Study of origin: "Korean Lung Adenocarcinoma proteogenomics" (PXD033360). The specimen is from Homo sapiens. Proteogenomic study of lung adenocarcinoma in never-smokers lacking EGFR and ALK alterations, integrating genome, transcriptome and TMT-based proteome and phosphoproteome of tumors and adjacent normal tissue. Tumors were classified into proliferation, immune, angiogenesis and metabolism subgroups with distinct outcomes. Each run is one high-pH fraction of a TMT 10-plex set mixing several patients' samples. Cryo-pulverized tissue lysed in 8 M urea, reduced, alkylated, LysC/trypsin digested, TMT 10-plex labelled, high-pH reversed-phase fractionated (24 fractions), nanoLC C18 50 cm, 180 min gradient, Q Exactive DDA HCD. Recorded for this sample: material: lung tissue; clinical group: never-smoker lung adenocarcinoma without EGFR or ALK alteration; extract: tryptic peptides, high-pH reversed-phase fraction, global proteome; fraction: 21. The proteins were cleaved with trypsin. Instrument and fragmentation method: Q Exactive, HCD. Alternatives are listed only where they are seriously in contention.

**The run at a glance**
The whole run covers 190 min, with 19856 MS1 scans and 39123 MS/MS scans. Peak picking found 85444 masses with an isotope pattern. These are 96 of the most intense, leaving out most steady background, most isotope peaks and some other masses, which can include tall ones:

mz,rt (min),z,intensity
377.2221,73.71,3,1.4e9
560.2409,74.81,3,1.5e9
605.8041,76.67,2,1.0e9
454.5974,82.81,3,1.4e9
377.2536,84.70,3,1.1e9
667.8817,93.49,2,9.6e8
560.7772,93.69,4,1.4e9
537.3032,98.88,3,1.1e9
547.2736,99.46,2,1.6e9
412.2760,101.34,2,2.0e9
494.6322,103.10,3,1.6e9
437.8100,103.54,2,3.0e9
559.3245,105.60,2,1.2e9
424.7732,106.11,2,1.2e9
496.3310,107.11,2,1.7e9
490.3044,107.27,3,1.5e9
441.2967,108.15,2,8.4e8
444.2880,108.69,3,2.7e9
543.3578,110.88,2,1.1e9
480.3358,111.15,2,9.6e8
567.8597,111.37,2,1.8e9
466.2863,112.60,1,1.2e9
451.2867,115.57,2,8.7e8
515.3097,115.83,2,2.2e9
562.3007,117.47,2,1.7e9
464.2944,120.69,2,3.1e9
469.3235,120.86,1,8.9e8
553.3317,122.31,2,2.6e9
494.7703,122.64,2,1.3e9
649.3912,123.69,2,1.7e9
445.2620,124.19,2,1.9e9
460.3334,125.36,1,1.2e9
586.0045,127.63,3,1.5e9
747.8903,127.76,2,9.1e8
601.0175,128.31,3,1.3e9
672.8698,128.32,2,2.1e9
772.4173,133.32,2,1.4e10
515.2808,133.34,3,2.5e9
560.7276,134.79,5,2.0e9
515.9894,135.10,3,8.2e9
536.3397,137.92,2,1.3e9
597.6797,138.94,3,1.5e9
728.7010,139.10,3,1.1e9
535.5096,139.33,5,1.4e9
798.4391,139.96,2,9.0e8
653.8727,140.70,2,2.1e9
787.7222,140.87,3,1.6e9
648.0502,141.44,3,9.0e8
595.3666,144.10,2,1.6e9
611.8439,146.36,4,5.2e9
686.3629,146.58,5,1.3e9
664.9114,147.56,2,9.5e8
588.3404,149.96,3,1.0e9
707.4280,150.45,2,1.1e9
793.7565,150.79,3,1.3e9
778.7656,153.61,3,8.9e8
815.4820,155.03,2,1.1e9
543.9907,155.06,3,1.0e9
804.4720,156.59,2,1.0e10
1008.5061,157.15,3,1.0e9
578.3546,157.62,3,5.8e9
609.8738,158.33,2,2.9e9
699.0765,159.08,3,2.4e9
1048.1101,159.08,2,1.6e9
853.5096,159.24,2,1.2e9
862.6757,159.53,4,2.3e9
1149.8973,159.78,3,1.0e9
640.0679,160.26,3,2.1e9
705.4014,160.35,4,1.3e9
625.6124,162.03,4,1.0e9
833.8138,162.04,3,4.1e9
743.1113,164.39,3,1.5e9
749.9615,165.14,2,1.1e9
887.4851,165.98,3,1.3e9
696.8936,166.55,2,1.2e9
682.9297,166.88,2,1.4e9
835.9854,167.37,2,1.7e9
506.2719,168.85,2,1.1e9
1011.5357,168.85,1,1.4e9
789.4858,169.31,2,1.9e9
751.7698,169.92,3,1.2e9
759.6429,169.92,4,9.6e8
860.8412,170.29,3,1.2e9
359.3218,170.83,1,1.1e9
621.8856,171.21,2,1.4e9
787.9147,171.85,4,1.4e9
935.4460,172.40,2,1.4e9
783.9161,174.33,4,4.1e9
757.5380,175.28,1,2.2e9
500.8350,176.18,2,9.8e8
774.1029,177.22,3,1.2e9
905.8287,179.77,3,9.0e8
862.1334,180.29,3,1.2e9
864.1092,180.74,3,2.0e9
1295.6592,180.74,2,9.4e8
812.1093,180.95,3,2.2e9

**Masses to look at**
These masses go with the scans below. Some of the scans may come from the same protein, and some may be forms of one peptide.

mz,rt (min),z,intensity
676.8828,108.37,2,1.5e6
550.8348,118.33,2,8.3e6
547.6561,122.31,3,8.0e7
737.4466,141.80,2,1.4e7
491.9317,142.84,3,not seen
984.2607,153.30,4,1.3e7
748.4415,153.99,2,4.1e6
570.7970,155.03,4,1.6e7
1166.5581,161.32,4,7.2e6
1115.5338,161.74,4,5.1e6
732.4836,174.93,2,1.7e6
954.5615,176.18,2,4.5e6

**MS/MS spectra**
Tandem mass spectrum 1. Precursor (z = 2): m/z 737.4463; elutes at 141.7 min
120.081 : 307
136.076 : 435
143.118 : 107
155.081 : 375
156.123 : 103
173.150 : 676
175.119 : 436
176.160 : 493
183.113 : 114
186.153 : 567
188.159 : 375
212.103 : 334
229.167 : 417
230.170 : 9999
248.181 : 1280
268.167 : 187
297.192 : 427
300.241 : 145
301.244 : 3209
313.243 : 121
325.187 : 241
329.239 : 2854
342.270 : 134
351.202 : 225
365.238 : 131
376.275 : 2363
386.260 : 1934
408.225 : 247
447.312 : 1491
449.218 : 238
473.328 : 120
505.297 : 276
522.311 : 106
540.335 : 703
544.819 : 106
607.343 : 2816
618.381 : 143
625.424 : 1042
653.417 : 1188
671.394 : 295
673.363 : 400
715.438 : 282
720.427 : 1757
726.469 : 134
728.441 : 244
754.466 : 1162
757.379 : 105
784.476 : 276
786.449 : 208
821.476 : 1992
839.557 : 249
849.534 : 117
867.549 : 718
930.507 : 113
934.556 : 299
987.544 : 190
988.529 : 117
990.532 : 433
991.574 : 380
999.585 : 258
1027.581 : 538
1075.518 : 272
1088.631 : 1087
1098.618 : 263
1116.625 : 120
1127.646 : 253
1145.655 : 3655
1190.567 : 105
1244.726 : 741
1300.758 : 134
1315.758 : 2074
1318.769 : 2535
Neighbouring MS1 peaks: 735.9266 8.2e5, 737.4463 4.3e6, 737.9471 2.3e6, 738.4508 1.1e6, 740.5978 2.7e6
Proposed peptide: (tmt)-VGPGLTLC(cam)AK(tmt) (prob. 0.99)
Source protein: Napsin-A (NAPSA, O96009)
Annotation:
155.081 → int GP
212.103 → int GPG
230.170 → cleaved tag
268.167 → int PGL
301.244 → a1
325.187 → int GPGL
329.239 → b1
376.275 → y1
386.260 → b2
447.312 → y2
540.335 → b4
544.819 → y8^2
607.343 → y3
625.424 → a5
653.417 → b5
720.427 → y4
726.469 → a6
728.441 → parent-18^2
754.466 → b6
821.476 → y5
839.557 → a7
849.534 → b7-18
867.549 → b7
934.556 → y6
991.574 → y7
999.585 → a8
1027.581 → b8
1088.631 → y8
1098.618 → b9
1127.646 → y9-18
1145.655 → y9

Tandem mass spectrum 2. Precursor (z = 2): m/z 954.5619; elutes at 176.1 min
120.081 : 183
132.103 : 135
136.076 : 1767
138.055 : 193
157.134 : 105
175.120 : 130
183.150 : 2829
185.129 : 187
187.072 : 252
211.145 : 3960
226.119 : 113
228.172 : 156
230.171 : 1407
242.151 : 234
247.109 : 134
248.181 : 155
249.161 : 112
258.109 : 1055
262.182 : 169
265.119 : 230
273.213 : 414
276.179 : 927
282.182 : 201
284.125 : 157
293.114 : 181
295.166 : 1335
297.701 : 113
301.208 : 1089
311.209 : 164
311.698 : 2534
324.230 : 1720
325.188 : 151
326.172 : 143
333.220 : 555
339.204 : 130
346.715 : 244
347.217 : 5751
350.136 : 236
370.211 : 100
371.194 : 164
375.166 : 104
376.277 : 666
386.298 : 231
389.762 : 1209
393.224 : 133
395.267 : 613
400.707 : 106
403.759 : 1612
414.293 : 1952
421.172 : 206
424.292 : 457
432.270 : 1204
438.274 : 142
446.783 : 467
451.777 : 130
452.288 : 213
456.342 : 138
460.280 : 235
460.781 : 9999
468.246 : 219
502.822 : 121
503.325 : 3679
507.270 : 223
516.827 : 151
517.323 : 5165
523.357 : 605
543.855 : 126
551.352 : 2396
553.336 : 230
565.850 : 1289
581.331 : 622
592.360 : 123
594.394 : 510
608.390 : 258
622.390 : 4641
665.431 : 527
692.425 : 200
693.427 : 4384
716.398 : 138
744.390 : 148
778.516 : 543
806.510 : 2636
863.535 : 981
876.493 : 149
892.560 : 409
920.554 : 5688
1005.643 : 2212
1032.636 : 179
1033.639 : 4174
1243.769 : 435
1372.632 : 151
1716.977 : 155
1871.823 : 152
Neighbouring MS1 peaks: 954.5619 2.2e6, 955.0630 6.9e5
Proposed peptide: (tmt)-ALHAAIGGIPLLAGEYI (prob. 0.99)
Source protein: Napsin-A (NAPSA, O96009)
Annotation:
132.103 → y1
136.076 → immonium Y
157.134 → int AI-28
183.150 → int IP-28
185.129 → int AI
187.072 → int GE
211.145 → int IP
230.171 → cleaved tag
242.151 → int AIG
258.109 → int AGE
265.119 → int EY-28
273.213 → a1
293.114 → int EY
295.166 → y2
301.208 → b1
324.230 → int IPL
325.188 → int GGIP
350.136 → int GEY
371.194 → int LAGE
386.298 → a2
393.224 → int LHAA
395.267 → int PLLA
414.293 → b2
421.172 → int AGEY
451.777 → b8-18^2
452.288 → int PLLAG
460.781 → b8^2
517.323 → b9^2
523.357 → a3
551.352 → b3
565.850 → b10^2
581.331 → int PLLAGE
594.394 → a4
622.390 → b4
665.431 → a5
693.427 → b5
778.516 → a6
806.510 → b6
863.535 → b7
892.560 → a8
920.554 → b8
1005.643 → a9
1033.639 → b9
1243.769 → b11

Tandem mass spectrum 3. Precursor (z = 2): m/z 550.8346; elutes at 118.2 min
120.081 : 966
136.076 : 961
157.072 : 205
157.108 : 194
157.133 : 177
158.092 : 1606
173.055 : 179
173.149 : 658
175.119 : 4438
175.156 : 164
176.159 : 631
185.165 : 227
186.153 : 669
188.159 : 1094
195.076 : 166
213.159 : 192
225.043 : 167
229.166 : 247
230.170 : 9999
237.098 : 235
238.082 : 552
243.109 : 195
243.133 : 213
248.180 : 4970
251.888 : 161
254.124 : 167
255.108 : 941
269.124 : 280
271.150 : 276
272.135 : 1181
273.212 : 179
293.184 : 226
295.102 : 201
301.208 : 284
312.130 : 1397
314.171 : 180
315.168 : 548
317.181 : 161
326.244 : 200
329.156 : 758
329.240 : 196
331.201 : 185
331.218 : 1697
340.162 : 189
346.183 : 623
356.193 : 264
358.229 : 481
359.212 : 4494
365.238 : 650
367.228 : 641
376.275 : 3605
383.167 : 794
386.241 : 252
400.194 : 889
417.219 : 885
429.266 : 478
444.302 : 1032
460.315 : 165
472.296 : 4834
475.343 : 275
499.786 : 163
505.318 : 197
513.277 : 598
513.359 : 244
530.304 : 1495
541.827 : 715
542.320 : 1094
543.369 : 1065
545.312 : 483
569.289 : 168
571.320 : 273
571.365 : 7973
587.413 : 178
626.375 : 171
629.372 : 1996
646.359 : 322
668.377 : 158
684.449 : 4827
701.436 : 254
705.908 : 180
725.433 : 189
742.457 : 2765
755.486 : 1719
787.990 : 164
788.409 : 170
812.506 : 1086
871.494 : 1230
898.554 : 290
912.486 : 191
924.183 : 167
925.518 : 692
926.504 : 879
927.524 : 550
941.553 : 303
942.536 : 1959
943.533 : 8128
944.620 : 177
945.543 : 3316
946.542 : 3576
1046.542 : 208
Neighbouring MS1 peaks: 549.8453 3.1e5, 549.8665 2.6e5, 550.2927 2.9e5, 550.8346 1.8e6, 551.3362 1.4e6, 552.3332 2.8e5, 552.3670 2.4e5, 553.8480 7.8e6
Proposed peptide: (tmt)-ELVLAGNR (prob. 0.99)
Source protein: Insulin-like growth factor-binding protein complex acid labile subunit (IGFALS, P35858)
Annotation:
157.108 → y1-18
158.092 → y1-17
175.119 → y1
185.165 → int LV-28
213.159 → int LV
230.170 → cleaved tag
243.109 → int AGN
271.150 → y2-18
272.135 → y2-17
326.244 → int LVL
329.156 → y3-17
331.218 → a1
346.183 → y3
356.193 → int LAGN
359.212 → b1
400.194 → y4-17
417.219 → y4
444.302 → a2
472.296 → b2
513.277 → y5-17
530.304 → y5
541.827 → parent-18^2
542.320 → parent-17^2
543.369 → a3
571.365 → b3
629.372 → y6
684.449 → b4
725.433 → y7-17
742.457 → y7
755.486 → b5
812.506 → b6

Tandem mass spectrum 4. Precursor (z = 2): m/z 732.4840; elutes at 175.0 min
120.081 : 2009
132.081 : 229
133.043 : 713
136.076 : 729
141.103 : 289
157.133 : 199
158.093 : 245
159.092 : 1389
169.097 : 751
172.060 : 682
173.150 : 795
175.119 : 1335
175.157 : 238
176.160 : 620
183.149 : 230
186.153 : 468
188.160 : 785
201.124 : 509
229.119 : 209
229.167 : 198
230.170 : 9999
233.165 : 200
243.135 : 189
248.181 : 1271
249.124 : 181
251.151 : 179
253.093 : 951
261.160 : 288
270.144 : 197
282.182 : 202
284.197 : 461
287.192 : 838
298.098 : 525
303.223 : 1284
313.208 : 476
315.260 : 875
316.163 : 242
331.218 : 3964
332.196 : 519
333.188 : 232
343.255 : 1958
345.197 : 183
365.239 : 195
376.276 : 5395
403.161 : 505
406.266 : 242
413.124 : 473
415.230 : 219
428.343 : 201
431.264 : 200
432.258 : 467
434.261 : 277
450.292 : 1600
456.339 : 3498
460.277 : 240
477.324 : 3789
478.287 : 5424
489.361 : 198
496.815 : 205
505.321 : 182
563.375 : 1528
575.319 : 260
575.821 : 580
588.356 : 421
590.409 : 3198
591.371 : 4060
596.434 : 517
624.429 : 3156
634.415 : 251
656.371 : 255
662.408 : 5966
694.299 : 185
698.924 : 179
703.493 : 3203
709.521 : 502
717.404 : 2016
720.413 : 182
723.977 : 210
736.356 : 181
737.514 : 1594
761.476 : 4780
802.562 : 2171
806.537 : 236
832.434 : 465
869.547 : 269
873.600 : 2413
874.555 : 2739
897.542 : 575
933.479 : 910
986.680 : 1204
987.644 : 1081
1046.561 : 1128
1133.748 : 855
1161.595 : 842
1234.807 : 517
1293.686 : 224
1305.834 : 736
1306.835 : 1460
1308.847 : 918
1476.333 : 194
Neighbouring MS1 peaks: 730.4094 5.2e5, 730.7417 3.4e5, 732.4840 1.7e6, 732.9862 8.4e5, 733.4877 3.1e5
Proposed peptide: (tmt)-TFIAVLLTK(tmt) (prob. 0.99)
Source protein: Endoribonuclease Dicer (DICER1, Q9UPY3)
Annotation:
120.081 → immonium F
230.170 → cleaved tag
233.165 → int FI-28
261.160 → int FI
284.197 → int IAV
303.223 → a1
331.218 → b1
332.196 → int FIA
376.276 → y1
431.264 → int FIAV
450.292 → a2
460.277 → b2-18
477.324 → y2
478.287 → b2
563.375 → a3
590.409 → y3
591.371 → b3
634.415 → a4
662.408 → b4
703.493 → y4
723.977 → parent-17^2
761.476 → b5
802.562 → y5
873.600 → y6
874.555 → b6
986.680 → y7
987.644 → b7
1133.748 → y8
Looks chimeric with: (tmt)-ILPALC(cam)HDITDWVVGTR/3 at m/z 732.40, with y1 175.119, y3 333.188, y4 432.258, b2 456.339, b4 624.429, y6 717.404, b5 737.514, y7 832.434, b6 897.542, y8 933.479, y9 1046.561, y10 1161.595

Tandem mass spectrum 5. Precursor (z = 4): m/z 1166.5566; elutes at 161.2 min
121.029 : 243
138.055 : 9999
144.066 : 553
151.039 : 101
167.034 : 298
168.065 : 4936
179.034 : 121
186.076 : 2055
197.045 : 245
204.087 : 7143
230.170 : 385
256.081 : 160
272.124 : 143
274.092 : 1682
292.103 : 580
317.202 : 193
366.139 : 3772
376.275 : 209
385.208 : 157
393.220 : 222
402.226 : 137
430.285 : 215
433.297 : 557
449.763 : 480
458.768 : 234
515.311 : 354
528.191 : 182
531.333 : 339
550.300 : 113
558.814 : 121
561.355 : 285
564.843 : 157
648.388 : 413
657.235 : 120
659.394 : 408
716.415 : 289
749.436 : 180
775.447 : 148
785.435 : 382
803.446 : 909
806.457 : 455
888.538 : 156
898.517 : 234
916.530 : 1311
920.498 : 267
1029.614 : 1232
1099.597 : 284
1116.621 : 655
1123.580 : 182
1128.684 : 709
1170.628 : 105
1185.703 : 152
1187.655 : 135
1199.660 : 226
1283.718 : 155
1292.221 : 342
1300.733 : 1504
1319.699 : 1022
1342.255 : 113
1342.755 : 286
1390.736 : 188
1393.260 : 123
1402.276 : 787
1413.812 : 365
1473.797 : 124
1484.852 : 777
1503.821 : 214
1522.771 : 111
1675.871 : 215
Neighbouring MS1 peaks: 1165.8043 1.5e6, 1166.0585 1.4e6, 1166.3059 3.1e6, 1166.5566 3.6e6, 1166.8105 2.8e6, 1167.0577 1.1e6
Proposed peptide: (tmt)-SLTQGSLIVGDLAPVNGTSQGK(tmt) carrying about 2061 Da of N-glycan of unsettled composition, taking the precursor as the M+2 isotope peak (prob. 0.90)
Source protein: Basement membrane-specific heparan sulfate proteoglycan core protein (HSPG2, P98160)
Annotation:
138.055 → HexNAc fragment oxonium
144.066 → HexNAc fragment oxonium
168.065 → HexNAc-2H2O oxonium
186.076 → HexNAc-H2O oxonium
204.087 → HexNAc oxonium
230.170 → cleaved tag
272.124 → int VGD
317.202 → b1
366.139 → HexHexNAc oxonium
376.275 → y1
385.208 → int IVGD
430.285 → b2
433.297 → y2
528.191 → Hex2HexNAc oxonium
531.333 → b3
550.300 → y9-17^2
558.814 → y9^2
561.355 → y3
648.388 → y4
659.394 → b4
716.415 → b5
749.436 → y5
775.447 → a6
785.435 → b6-18
803.446 → b6
806.457 → y6
888.538 → a7
898.517 → b7-18
916.530 → b7
920.498 → y7
1029.614 → b8
1099.597 → y9-17
1116.621 → y9
1128.684 → b9
1170.628 → y10-17
1185.703 → b10
1187.655 → y10
1300.733 → b11
1402.276 → Y1^2
1413.812 → b12
1484.852 → b13
1503.821 → Y2^2

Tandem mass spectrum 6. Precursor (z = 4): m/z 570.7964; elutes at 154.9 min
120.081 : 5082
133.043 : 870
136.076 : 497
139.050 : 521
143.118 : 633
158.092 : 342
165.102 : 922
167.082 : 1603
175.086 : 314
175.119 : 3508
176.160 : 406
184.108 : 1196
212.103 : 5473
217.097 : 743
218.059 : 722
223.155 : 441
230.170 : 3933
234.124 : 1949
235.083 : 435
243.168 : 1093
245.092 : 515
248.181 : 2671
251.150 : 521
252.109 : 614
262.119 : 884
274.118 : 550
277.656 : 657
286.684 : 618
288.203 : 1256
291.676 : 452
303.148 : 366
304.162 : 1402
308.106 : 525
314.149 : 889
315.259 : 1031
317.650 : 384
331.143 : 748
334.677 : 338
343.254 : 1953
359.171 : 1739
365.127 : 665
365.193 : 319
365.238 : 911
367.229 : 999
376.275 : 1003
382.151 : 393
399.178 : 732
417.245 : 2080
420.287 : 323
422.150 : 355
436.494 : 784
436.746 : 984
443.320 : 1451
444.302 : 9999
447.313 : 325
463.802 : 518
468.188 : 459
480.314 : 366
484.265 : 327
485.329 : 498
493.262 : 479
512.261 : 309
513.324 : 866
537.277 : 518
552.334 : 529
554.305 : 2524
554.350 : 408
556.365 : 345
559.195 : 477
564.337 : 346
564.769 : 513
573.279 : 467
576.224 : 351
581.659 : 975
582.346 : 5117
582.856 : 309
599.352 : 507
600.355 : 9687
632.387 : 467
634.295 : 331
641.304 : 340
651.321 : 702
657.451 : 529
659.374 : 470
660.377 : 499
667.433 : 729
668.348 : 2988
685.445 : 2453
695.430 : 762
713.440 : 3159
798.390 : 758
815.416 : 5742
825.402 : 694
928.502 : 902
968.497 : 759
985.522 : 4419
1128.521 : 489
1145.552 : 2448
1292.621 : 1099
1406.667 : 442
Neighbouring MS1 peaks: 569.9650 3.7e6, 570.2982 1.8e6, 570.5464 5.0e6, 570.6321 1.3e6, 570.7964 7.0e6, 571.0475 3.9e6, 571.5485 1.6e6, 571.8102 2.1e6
Proposed peptide: (tmt)-LM(ox)SSLPNFC(cam)GIFNHLER (prob. 0.90)
Source protein: KH domain-containing RNA-binding protein QKI (QKI, Q96PU8)
Annotation:
120.081 → immonium F
133.043 → immonium C(cam)
158.092 → y1-17
175.119 → y1
230.170 → cleaved tag
277.656 → y4^2
304.162 → y2
315.259 → a1
331.143 → int C(cam)GI
334.677 → y5^2
343.254 → b1
359.171 → int PNF
365.127 → int FC(cam)G
365.193 → int NHL
399.178 → int FNH
417.245 → y3
422.150 → int NFC(cam)
493.262 → y8^2
512.261 → int IFNH
513.324 → b3-64
537.277 → y4-17
554.305 → y4
564.769 → y9-17^2
573.279 → y9^2
576.224 → int PNFC(cam)G
600.355 → b4-64
651.321 → y5-17
668.348 → y5
713.440 → b5-64
798.390 → y6-17
815.416 → y6
928.502 → y7
968.497 → y8-17
985.522 → y8
1128.521 → y9-17
1145.552 → y9
1292.621 → y10
1406.667 → y11

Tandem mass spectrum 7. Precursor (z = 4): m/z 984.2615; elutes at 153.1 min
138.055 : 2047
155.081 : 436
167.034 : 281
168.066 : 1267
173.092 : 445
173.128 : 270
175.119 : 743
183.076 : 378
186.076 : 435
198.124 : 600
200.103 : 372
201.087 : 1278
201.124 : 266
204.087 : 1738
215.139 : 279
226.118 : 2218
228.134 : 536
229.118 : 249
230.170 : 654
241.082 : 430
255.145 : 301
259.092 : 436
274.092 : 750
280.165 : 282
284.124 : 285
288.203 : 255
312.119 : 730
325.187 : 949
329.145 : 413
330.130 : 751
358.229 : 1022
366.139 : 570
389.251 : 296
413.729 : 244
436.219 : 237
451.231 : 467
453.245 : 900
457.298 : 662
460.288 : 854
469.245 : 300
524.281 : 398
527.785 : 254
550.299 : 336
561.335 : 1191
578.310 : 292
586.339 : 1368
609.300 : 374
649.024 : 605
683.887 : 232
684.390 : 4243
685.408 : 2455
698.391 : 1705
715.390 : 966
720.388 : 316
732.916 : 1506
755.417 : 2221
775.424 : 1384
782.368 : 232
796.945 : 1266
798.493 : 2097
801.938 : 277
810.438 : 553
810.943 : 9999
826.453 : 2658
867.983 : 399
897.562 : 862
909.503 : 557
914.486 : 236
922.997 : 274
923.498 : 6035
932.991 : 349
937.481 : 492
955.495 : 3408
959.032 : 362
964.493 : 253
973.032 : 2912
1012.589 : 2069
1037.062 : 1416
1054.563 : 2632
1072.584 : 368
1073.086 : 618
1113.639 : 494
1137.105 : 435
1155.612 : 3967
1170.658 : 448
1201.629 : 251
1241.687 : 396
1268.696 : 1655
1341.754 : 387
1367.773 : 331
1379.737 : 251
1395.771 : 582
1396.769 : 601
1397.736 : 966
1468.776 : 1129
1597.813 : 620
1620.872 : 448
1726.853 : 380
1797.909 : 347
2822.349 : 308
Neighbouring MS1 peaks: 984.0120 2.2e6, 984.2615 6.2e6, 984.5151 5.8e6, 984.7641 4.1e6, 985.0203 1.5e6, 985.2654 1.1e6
Proposed peptide: (tmt)-QVEVIVDTGAM(ox)APGAPQVQAEEAELTVEAGHTATLR (prob. 0.98)
Source protein: Basement membrane-specific heparan sulfate proteoglycan core protein (HSPG2, P98160)
Annotation:
175.119 → y1
226.118 → int APG
230.170 → cleaved tag
288.203 → y2
312.119 → int AEE-18
325.187 → int PQV
329.145 → int QAE
330.130 → int AEE
358.229 → b1
389.251 → y3
413.729 → y8^2
451.231 → int PGAPQ
453.245 → int PQVQ
457.298 → b2
460.288 → y4
469.245 → y9-18^2
524.281 → int PQVQA
527.785 → y10^2
550.299 → int PGAPQV
561.335 → y5
578.310 → y11^2
586.339 → b3
685.408 → b4
698.391 → y6
755.417 → y7
798.493 → b5
826.453 → y8
897.562 → b6
937.481 → y9-18
955.495 → y9
1012.589 → b7
1054.563 → y10
1113.639 → b8
1155.612 → y11
1170.658 → b9
1241.687 → b10
1268.696 → y12
1379.737 → y13-18
1395.771 → b12-64
1396.769 → b12-64 M+1
1397.736 → y13
1468.776 → y14
1597.813 → y15
1620.872 → b15-64
1726.853 → y16
1797.909 → y17

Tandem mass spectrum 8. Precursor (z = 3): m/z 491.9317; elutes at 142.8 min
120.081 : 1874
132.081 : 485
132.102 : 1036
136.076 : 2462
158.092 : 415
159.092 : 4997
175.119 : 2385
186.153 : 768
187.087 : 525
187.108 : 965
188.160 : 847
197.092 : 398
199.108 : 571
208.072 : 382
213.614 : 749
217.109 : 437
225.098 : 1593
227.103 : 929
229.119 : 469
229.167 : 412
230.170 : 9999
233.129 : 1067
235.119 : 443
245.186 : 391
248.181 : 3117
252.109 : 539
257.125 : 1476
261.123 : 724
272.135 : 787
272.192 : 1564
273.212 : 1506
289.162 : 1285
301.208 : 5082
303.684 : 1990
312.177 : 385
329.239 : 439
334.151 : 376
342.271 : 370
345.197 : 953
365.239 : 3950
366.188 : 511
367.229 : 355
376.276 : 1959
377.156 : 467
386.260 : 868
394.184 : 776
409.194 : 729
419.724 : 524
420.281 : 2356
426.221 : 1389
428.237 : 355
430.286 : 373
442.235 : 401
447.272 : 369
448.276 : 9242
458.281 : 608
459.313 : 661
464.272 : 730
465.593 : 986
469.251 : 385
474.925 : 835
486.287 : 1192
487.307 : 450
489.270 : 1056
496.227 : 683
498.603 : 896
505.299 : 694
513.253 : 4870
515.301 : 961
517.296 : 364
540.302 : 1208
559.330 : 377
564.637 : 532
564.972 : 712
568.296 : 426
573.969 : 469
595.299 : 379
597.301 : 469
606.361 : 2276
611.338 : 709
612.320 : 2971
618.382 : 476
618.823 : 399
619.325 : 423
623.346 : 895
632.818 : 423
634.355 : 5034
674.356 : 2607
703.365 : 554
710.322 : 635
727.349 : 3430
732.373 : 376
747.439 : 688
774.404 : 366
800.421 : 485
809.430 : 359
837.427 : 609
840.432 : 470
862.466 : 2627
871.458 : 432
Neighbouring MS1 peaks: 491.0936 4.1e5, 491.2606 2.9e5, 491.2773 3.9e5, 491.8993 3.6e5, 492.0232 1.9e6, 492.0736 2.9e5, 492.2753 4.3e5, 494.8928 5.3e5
Proposed peptide: (tmt)-AFWLDVSHNR (prob. 0.99)
Source protein: Insulin-like growth factor-binding protein complex acid labile subunit (IGFALS, P35858)
Annotation:
120.081 → immonium F
158.092 → y1-17
159.092 → immonium W
175.119 → y1
187.108 → int VS
213.614 → y3^2
225.098 → int SH
229.119 → int LD
230.170 → cleaved tag
252.109 → int HN
272.135 → y2-17
273.212 → a1
289.162 → y2
301.208 → b1
409.194 → y3-17
420.281 → a2
426.221 → y3
448.276 → b2
496.227 → y4-17
513.253 → y4
595.299 → y5-17
606.361 → a3
612.320 → y5
634.355 → b3
710.322 → y6-17
727.349 → y6
747.439 → b4
840.432 → y7
862.466 → b5

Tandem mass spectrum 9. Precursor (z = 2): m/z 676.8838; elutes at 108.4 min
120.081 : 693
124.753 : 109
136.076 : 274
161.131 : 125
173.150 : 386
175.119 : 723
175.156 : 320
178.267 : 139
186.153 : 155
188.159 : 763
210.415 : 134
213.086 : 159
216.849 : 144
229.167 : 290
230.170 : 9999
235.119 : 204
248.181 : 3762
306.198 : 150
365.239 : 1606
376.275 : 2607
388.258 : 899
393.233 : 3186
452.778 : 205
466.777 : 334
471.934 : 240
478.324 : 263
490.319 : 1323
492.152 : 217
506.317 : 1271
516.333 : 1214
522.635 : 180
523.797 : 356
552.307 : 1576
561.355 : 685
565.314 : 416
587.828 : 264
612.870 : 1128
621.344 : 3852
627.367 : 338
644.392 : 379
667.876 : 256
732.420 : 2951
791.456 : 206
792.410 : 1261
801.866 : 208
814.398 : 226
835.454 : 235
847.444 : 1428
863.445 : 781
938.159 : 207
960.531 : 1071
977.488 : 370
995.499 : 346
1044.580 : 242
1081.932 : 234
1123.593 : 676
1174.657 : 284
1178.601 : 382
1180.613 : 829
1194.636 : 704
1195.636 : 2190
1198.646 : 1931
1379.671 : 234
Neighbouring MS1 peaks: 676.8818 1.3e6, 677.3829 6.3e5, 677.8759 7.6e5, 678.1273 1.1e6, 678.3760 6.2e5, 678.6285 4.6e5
Proposed peptide: (tmt)-YLDGNANK(tmt) (prob. 0.99)
Source protein: Endoribonuclease Dicer (DICER1, Q9UPY3)
Annotation:
136.076 → immonium Y
230.170 → cleaved tag
365.239 → a1
376.275 → y1
393.233 → b1
478.324 → a2
490.319 → y2
506.317 → b2
561.355 → y3
621.344 → b3
667.876 → parent-18^2
732.420 → y5
792.410 → b5
835.454 → a6
847.444 → y6
863.445 → b6
960.531 → y7
977.488 → b7

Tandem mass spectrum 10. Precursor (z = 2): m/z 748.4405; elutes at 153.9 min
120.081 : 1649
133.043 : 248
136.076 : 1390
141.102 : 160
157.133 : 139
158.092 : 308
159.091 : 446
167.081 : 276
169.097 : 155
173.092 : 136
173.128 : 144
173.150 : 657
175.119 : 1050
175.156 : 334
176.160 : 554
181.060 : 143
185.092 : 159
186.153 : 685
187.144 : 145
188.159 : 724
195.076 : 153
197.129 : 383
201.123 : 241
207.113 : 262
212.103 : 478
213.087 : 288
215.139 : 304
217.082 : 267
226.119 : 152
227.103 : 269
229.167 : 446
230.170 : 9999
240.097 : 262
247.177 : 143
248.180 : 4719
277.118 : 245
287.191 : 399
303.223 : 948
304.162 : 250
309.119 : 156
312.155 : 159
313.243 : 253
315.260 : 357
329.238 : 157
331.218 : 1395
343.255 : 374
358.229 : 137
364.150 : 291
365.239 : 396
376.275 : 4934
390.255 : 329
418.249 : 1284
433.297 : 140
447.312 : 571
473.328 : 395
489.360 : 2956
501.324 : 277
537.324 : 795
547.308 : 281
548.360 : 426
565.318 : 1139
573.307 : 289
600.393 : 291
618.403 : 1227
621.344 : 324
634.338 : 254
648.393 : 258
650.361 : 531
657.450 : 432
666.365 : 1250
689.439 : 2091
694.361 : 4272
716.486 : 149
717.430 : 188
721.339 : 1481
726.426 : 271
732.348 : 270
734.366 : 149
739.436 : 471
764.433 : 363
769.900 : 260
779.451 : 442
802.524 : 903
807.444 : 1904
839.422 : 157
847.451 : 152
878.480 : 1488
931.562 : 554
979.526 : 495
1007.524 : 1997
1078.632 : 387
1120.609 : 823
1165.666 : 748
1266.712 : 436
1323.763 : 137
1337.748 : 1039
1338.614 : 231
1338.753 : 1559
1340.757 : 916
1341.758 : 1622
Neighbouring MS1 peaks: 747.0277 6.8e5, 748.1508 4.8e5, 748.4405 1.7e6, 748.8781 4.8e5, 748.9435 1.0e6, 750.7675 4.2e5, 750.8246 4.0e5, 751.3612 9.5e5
Proposed peptide: (tmt)-TSFEIAELK(tmt) (prob. 0.99)
Source protein: YEATS domain-containing protein 4 (YEATS4, O95619)
Annotation:
120.081 → immonium F
230.170 → cleaved tag
277.118 → int FE
303.223 → a1
331.218 → b1
364.150 → int SFE
376.275 → y1
390.255 → a2
418.249 → b2
489.360 → y2
537.324 → a3
547.308 → b3-18
565.318 → b3
600.393 → y3-18
618.403 → y3
666.365 → a4
689.439 → y4
694.361 → b4
739.436 → parent-18^2
779.451 → a5
802.524 → y5
807.444 → b5
878.480 → b6
931.562 → y6
979.526 → a7
1007.524 → b7
1078.632 → y7
1120.609 → b8
1165.666 → y8

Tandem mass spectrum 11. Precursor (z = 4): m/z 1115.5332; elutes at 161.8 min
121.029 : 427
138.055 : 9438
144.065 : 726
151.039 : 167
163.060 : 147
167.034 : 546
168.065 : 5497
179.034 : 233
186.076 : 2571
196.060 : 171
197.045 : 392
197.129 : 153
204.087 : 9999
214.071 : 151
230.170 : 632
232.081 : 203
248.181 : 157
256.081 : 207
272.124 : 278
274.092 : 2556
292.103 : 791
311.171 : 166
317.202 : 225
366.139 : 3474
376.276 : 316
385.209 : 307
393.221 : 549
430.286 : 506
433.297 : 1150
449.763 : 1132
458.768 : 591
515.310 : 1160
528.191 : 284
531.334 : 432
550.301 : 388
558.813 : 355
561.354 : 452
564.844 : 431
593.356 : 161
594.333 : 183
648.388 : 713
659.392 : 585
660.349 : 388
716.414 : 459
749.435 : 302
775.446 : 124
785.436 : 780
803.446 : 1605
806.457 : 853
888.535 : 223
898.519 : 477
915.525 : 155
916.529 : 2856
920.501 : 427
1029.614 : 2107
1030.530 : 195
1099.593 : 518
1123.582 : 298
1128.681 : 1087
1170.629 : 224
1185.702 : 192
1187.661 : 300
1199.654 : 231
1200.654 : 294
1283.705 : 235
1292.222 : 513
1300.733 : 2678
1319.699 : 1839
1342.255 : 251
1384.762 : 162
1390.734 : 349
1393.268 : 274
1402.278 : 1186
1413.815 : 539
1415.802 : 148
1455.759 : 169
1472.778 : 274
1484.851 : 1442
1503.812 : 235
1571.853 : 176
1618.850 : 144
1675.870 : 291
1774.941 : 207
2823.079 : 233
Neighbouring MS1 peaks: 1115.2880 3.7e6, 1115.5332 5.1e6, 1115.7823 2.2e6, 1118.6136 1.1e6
Proposed peptide: (tmt)-SLTQGSLIVGDLAPVNGTSQGK(tmt), glycosylated (about 1858 Da of glycan, composition uncertain), taking the precursor as the M+1 isotope peak (prob. 0.90)
Source protein: Basement membrane-specific heparan sulfate proteoglycan core protein (HSPG2, P98160)
Annotation:
138.055 → HexNAc fragment oxonium
144.065 → HexNAc fragment oxonium
168.065 → HexNAc-2H2O oxonium
186.076 → HexNAc-H2O oxonium
197.129 → int PV
204.087 → HexNAc oxonium
230.170 → cleaved tag
272.124 → int VGD
311.171 → int PVN
317.202 → b1
366.139 → HexHexNAc oxonium
376.276 → y1
385.209 → int IVGD
430.286 → b2
433.297 → y2
528.191 → Hex2HexNAc oxonium
531.334 → b3
550.301 → y9-17^2
558.813 → y9^2
561.354 → y3
594.333 → y10^2
648.388 → y4
659.392 → b4
716.414 → b5
749.435 → y5
775.446 → a6
785.436 → b6-18
803.446 → b6
806.457 → y6
888.535 → a7
898.519 → b7-18
916.529 → b7
920.501 → y7
1029.614 → b8
1099.593 → y9-17
1128.681 → b9
1170.629 → y10-17
1185.702 → b10
1187.661 → y10
1283.705 → b11-17
1300.733 → b11
1402.278 → Y1^2
1413.815 → b12
1455.759 → y13-17
1472.778 → y13
1484.851 → b13
1503.812 → Y2^2
1571.853 → y14

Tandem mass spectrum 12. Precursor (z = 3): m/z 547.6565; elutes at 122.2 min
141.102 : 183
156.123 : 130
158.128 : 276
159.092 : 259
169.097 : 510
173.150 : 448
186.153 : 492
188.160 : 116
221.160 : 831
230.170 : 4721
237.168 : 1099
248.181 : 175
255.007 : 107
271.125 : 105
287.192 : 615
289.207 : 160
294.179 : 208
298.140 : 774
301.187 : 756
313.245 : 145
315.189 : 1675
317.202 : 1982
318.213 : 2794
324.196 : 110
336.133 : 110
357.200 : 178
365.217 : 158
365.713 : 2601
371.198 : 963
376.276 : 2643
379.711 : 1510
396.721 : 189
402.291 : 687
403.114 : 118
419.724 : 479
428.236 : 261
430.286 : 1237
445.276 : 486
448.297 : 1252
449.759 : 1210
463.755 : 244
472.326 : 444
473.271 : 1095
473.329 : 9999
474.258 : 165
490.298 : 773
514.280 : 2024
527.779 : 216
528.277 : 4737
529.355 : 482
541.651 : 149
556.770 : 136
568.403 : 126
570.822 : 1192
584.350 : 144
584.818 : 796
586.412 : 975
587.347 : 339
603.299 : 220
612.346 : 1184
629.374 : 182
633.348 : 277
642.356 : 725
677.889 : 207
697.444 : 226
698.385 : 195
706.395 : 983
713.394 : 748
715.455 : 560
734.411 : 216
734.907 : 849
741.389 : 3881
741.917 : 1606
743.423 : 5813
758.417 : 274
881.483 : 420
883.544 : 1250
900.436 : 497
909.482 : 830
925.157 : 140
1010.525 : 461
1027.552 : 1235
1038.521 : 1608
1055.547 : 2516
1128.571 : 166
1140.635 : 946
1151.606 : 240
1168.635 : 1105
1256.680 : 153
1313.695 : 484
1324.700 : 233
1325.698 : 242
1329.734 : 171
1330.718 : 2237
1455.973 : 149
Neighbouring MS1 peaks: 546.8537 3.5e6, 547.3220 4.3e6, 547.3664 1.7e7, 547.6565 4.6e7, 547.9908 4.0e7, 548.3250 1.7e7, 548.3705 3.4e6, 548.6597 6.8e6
Proposed peptide: (tmt)-GWREPAELPK(tmt) (prob. 0.99)
Source protein: Napsin-A (NAPSA, O96009)
Annotation:
141.102 → int PA-28
159.092 → immonium W
169.097 → int PA
230.170 → cleaved tag
237.168 → y2^2
287.192 → b1
298.140 → int EPA
315.189 → b3^2
371.198 → b4-17^2
376.276 → y1
379.711 → b4^2
419.724 → b5-17^2
428.236 → b5^2
445.276 → a2
463.755 → b6^2
473.271 → b2
473.329 → y2
528.277 → b7^2
541.651 → parent-18^3
568.403 → y3-18
584.818 → b8^2
586.412 → y3
612.346 → b3-17
629.374 → b3
633.348 → b9^2
677.889 → y9^2
697.444 → y4-18
715.455 → y4
741.389 → b4-17
758.417 → b4
883.544 → y6
909.482 → b6-17
1027.552 → a7
1038.521 → b7-17
1055.547 → b7
1140.635 → a8
1151.606 → b8-17
1168.635 → b8

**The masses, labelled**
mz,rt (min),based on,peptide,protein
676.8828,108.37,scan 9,(tmt)-YLDGNANK(tmt),DICER1
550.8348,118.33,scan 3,(tmt)-ELVLAGNR,IGFALS
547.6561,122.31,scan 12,(tmt)-GWREPAELPK(tmt),NAPSA
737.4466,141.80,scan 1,(tmt)-VGPGLTLC(cam)AK(tmt),NAPSA
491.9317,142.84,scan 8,(tmt)-AFWLDVSHNR,IGFALS
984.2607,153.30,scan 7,(tmt)-QVEVIVDTGAM(ox)APGAPQVQAEEAELTVEAGHTATLR,HSPG2
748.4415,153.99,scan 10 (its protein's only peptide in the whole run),(tmt)-TSFEIAELK(tmt),YEATS4 (rests on one peptide)
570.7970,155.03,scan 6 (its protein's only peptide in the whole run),(tmt)-LM(ox)SSLPNFC(cam)GIFNHLER,QKI (rests on one peptide)
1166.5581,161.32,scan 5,"(tmt)-SLTQGSLIVGDLAPVNGTSQGK(tmt), glycosylated (about 2061 Da of glycan, composition uncertain), taking the precursor as the M+2 isotope peak",HSPG2
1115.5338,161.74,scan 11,"(tmt)-SLTQGSLIVGDLAPVNGTSQGK(tmt) carrying about 1858 Da of N-glycan of unsettled composition, taking the precursor as the M+1 isotope peak",HSPG2
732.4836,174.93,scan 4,(tmt)-TFIAVLLTK(tmt),DICER1
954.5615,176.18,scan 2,(tmt)-ALHAAIGGIPLLAGEYI,NAPSA

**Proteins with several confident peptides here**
- Scans 1, 2 and 12: 3 peptides of Napsin-A (NAPSA, O96009). These scans cover residues 46-55, 267-276 and 298-314 of its 420 residues.
- Scans 3 and 8: 2 peptides of Insulin-like growth factor-binding protein complex acid labile subunit (IGFALS, P35858). These scans cover residues 198-205 and 484-493 of its 605 residues.
- Scans 4 and 9: 2 peptides of Endoribonuclease Dicer (DICER1, Q9UPY3). These scans cover residues 71-79 and 1242-1249 of its 1922 residues.
- Scans 5, 7 and 11: 2 peptides of Basement membrane-specific heparan sulfate proteoglycan core protein (HSPG2, P98160). These scans cover residues 3197-3232 and 3765-3786 of its 4391 residues.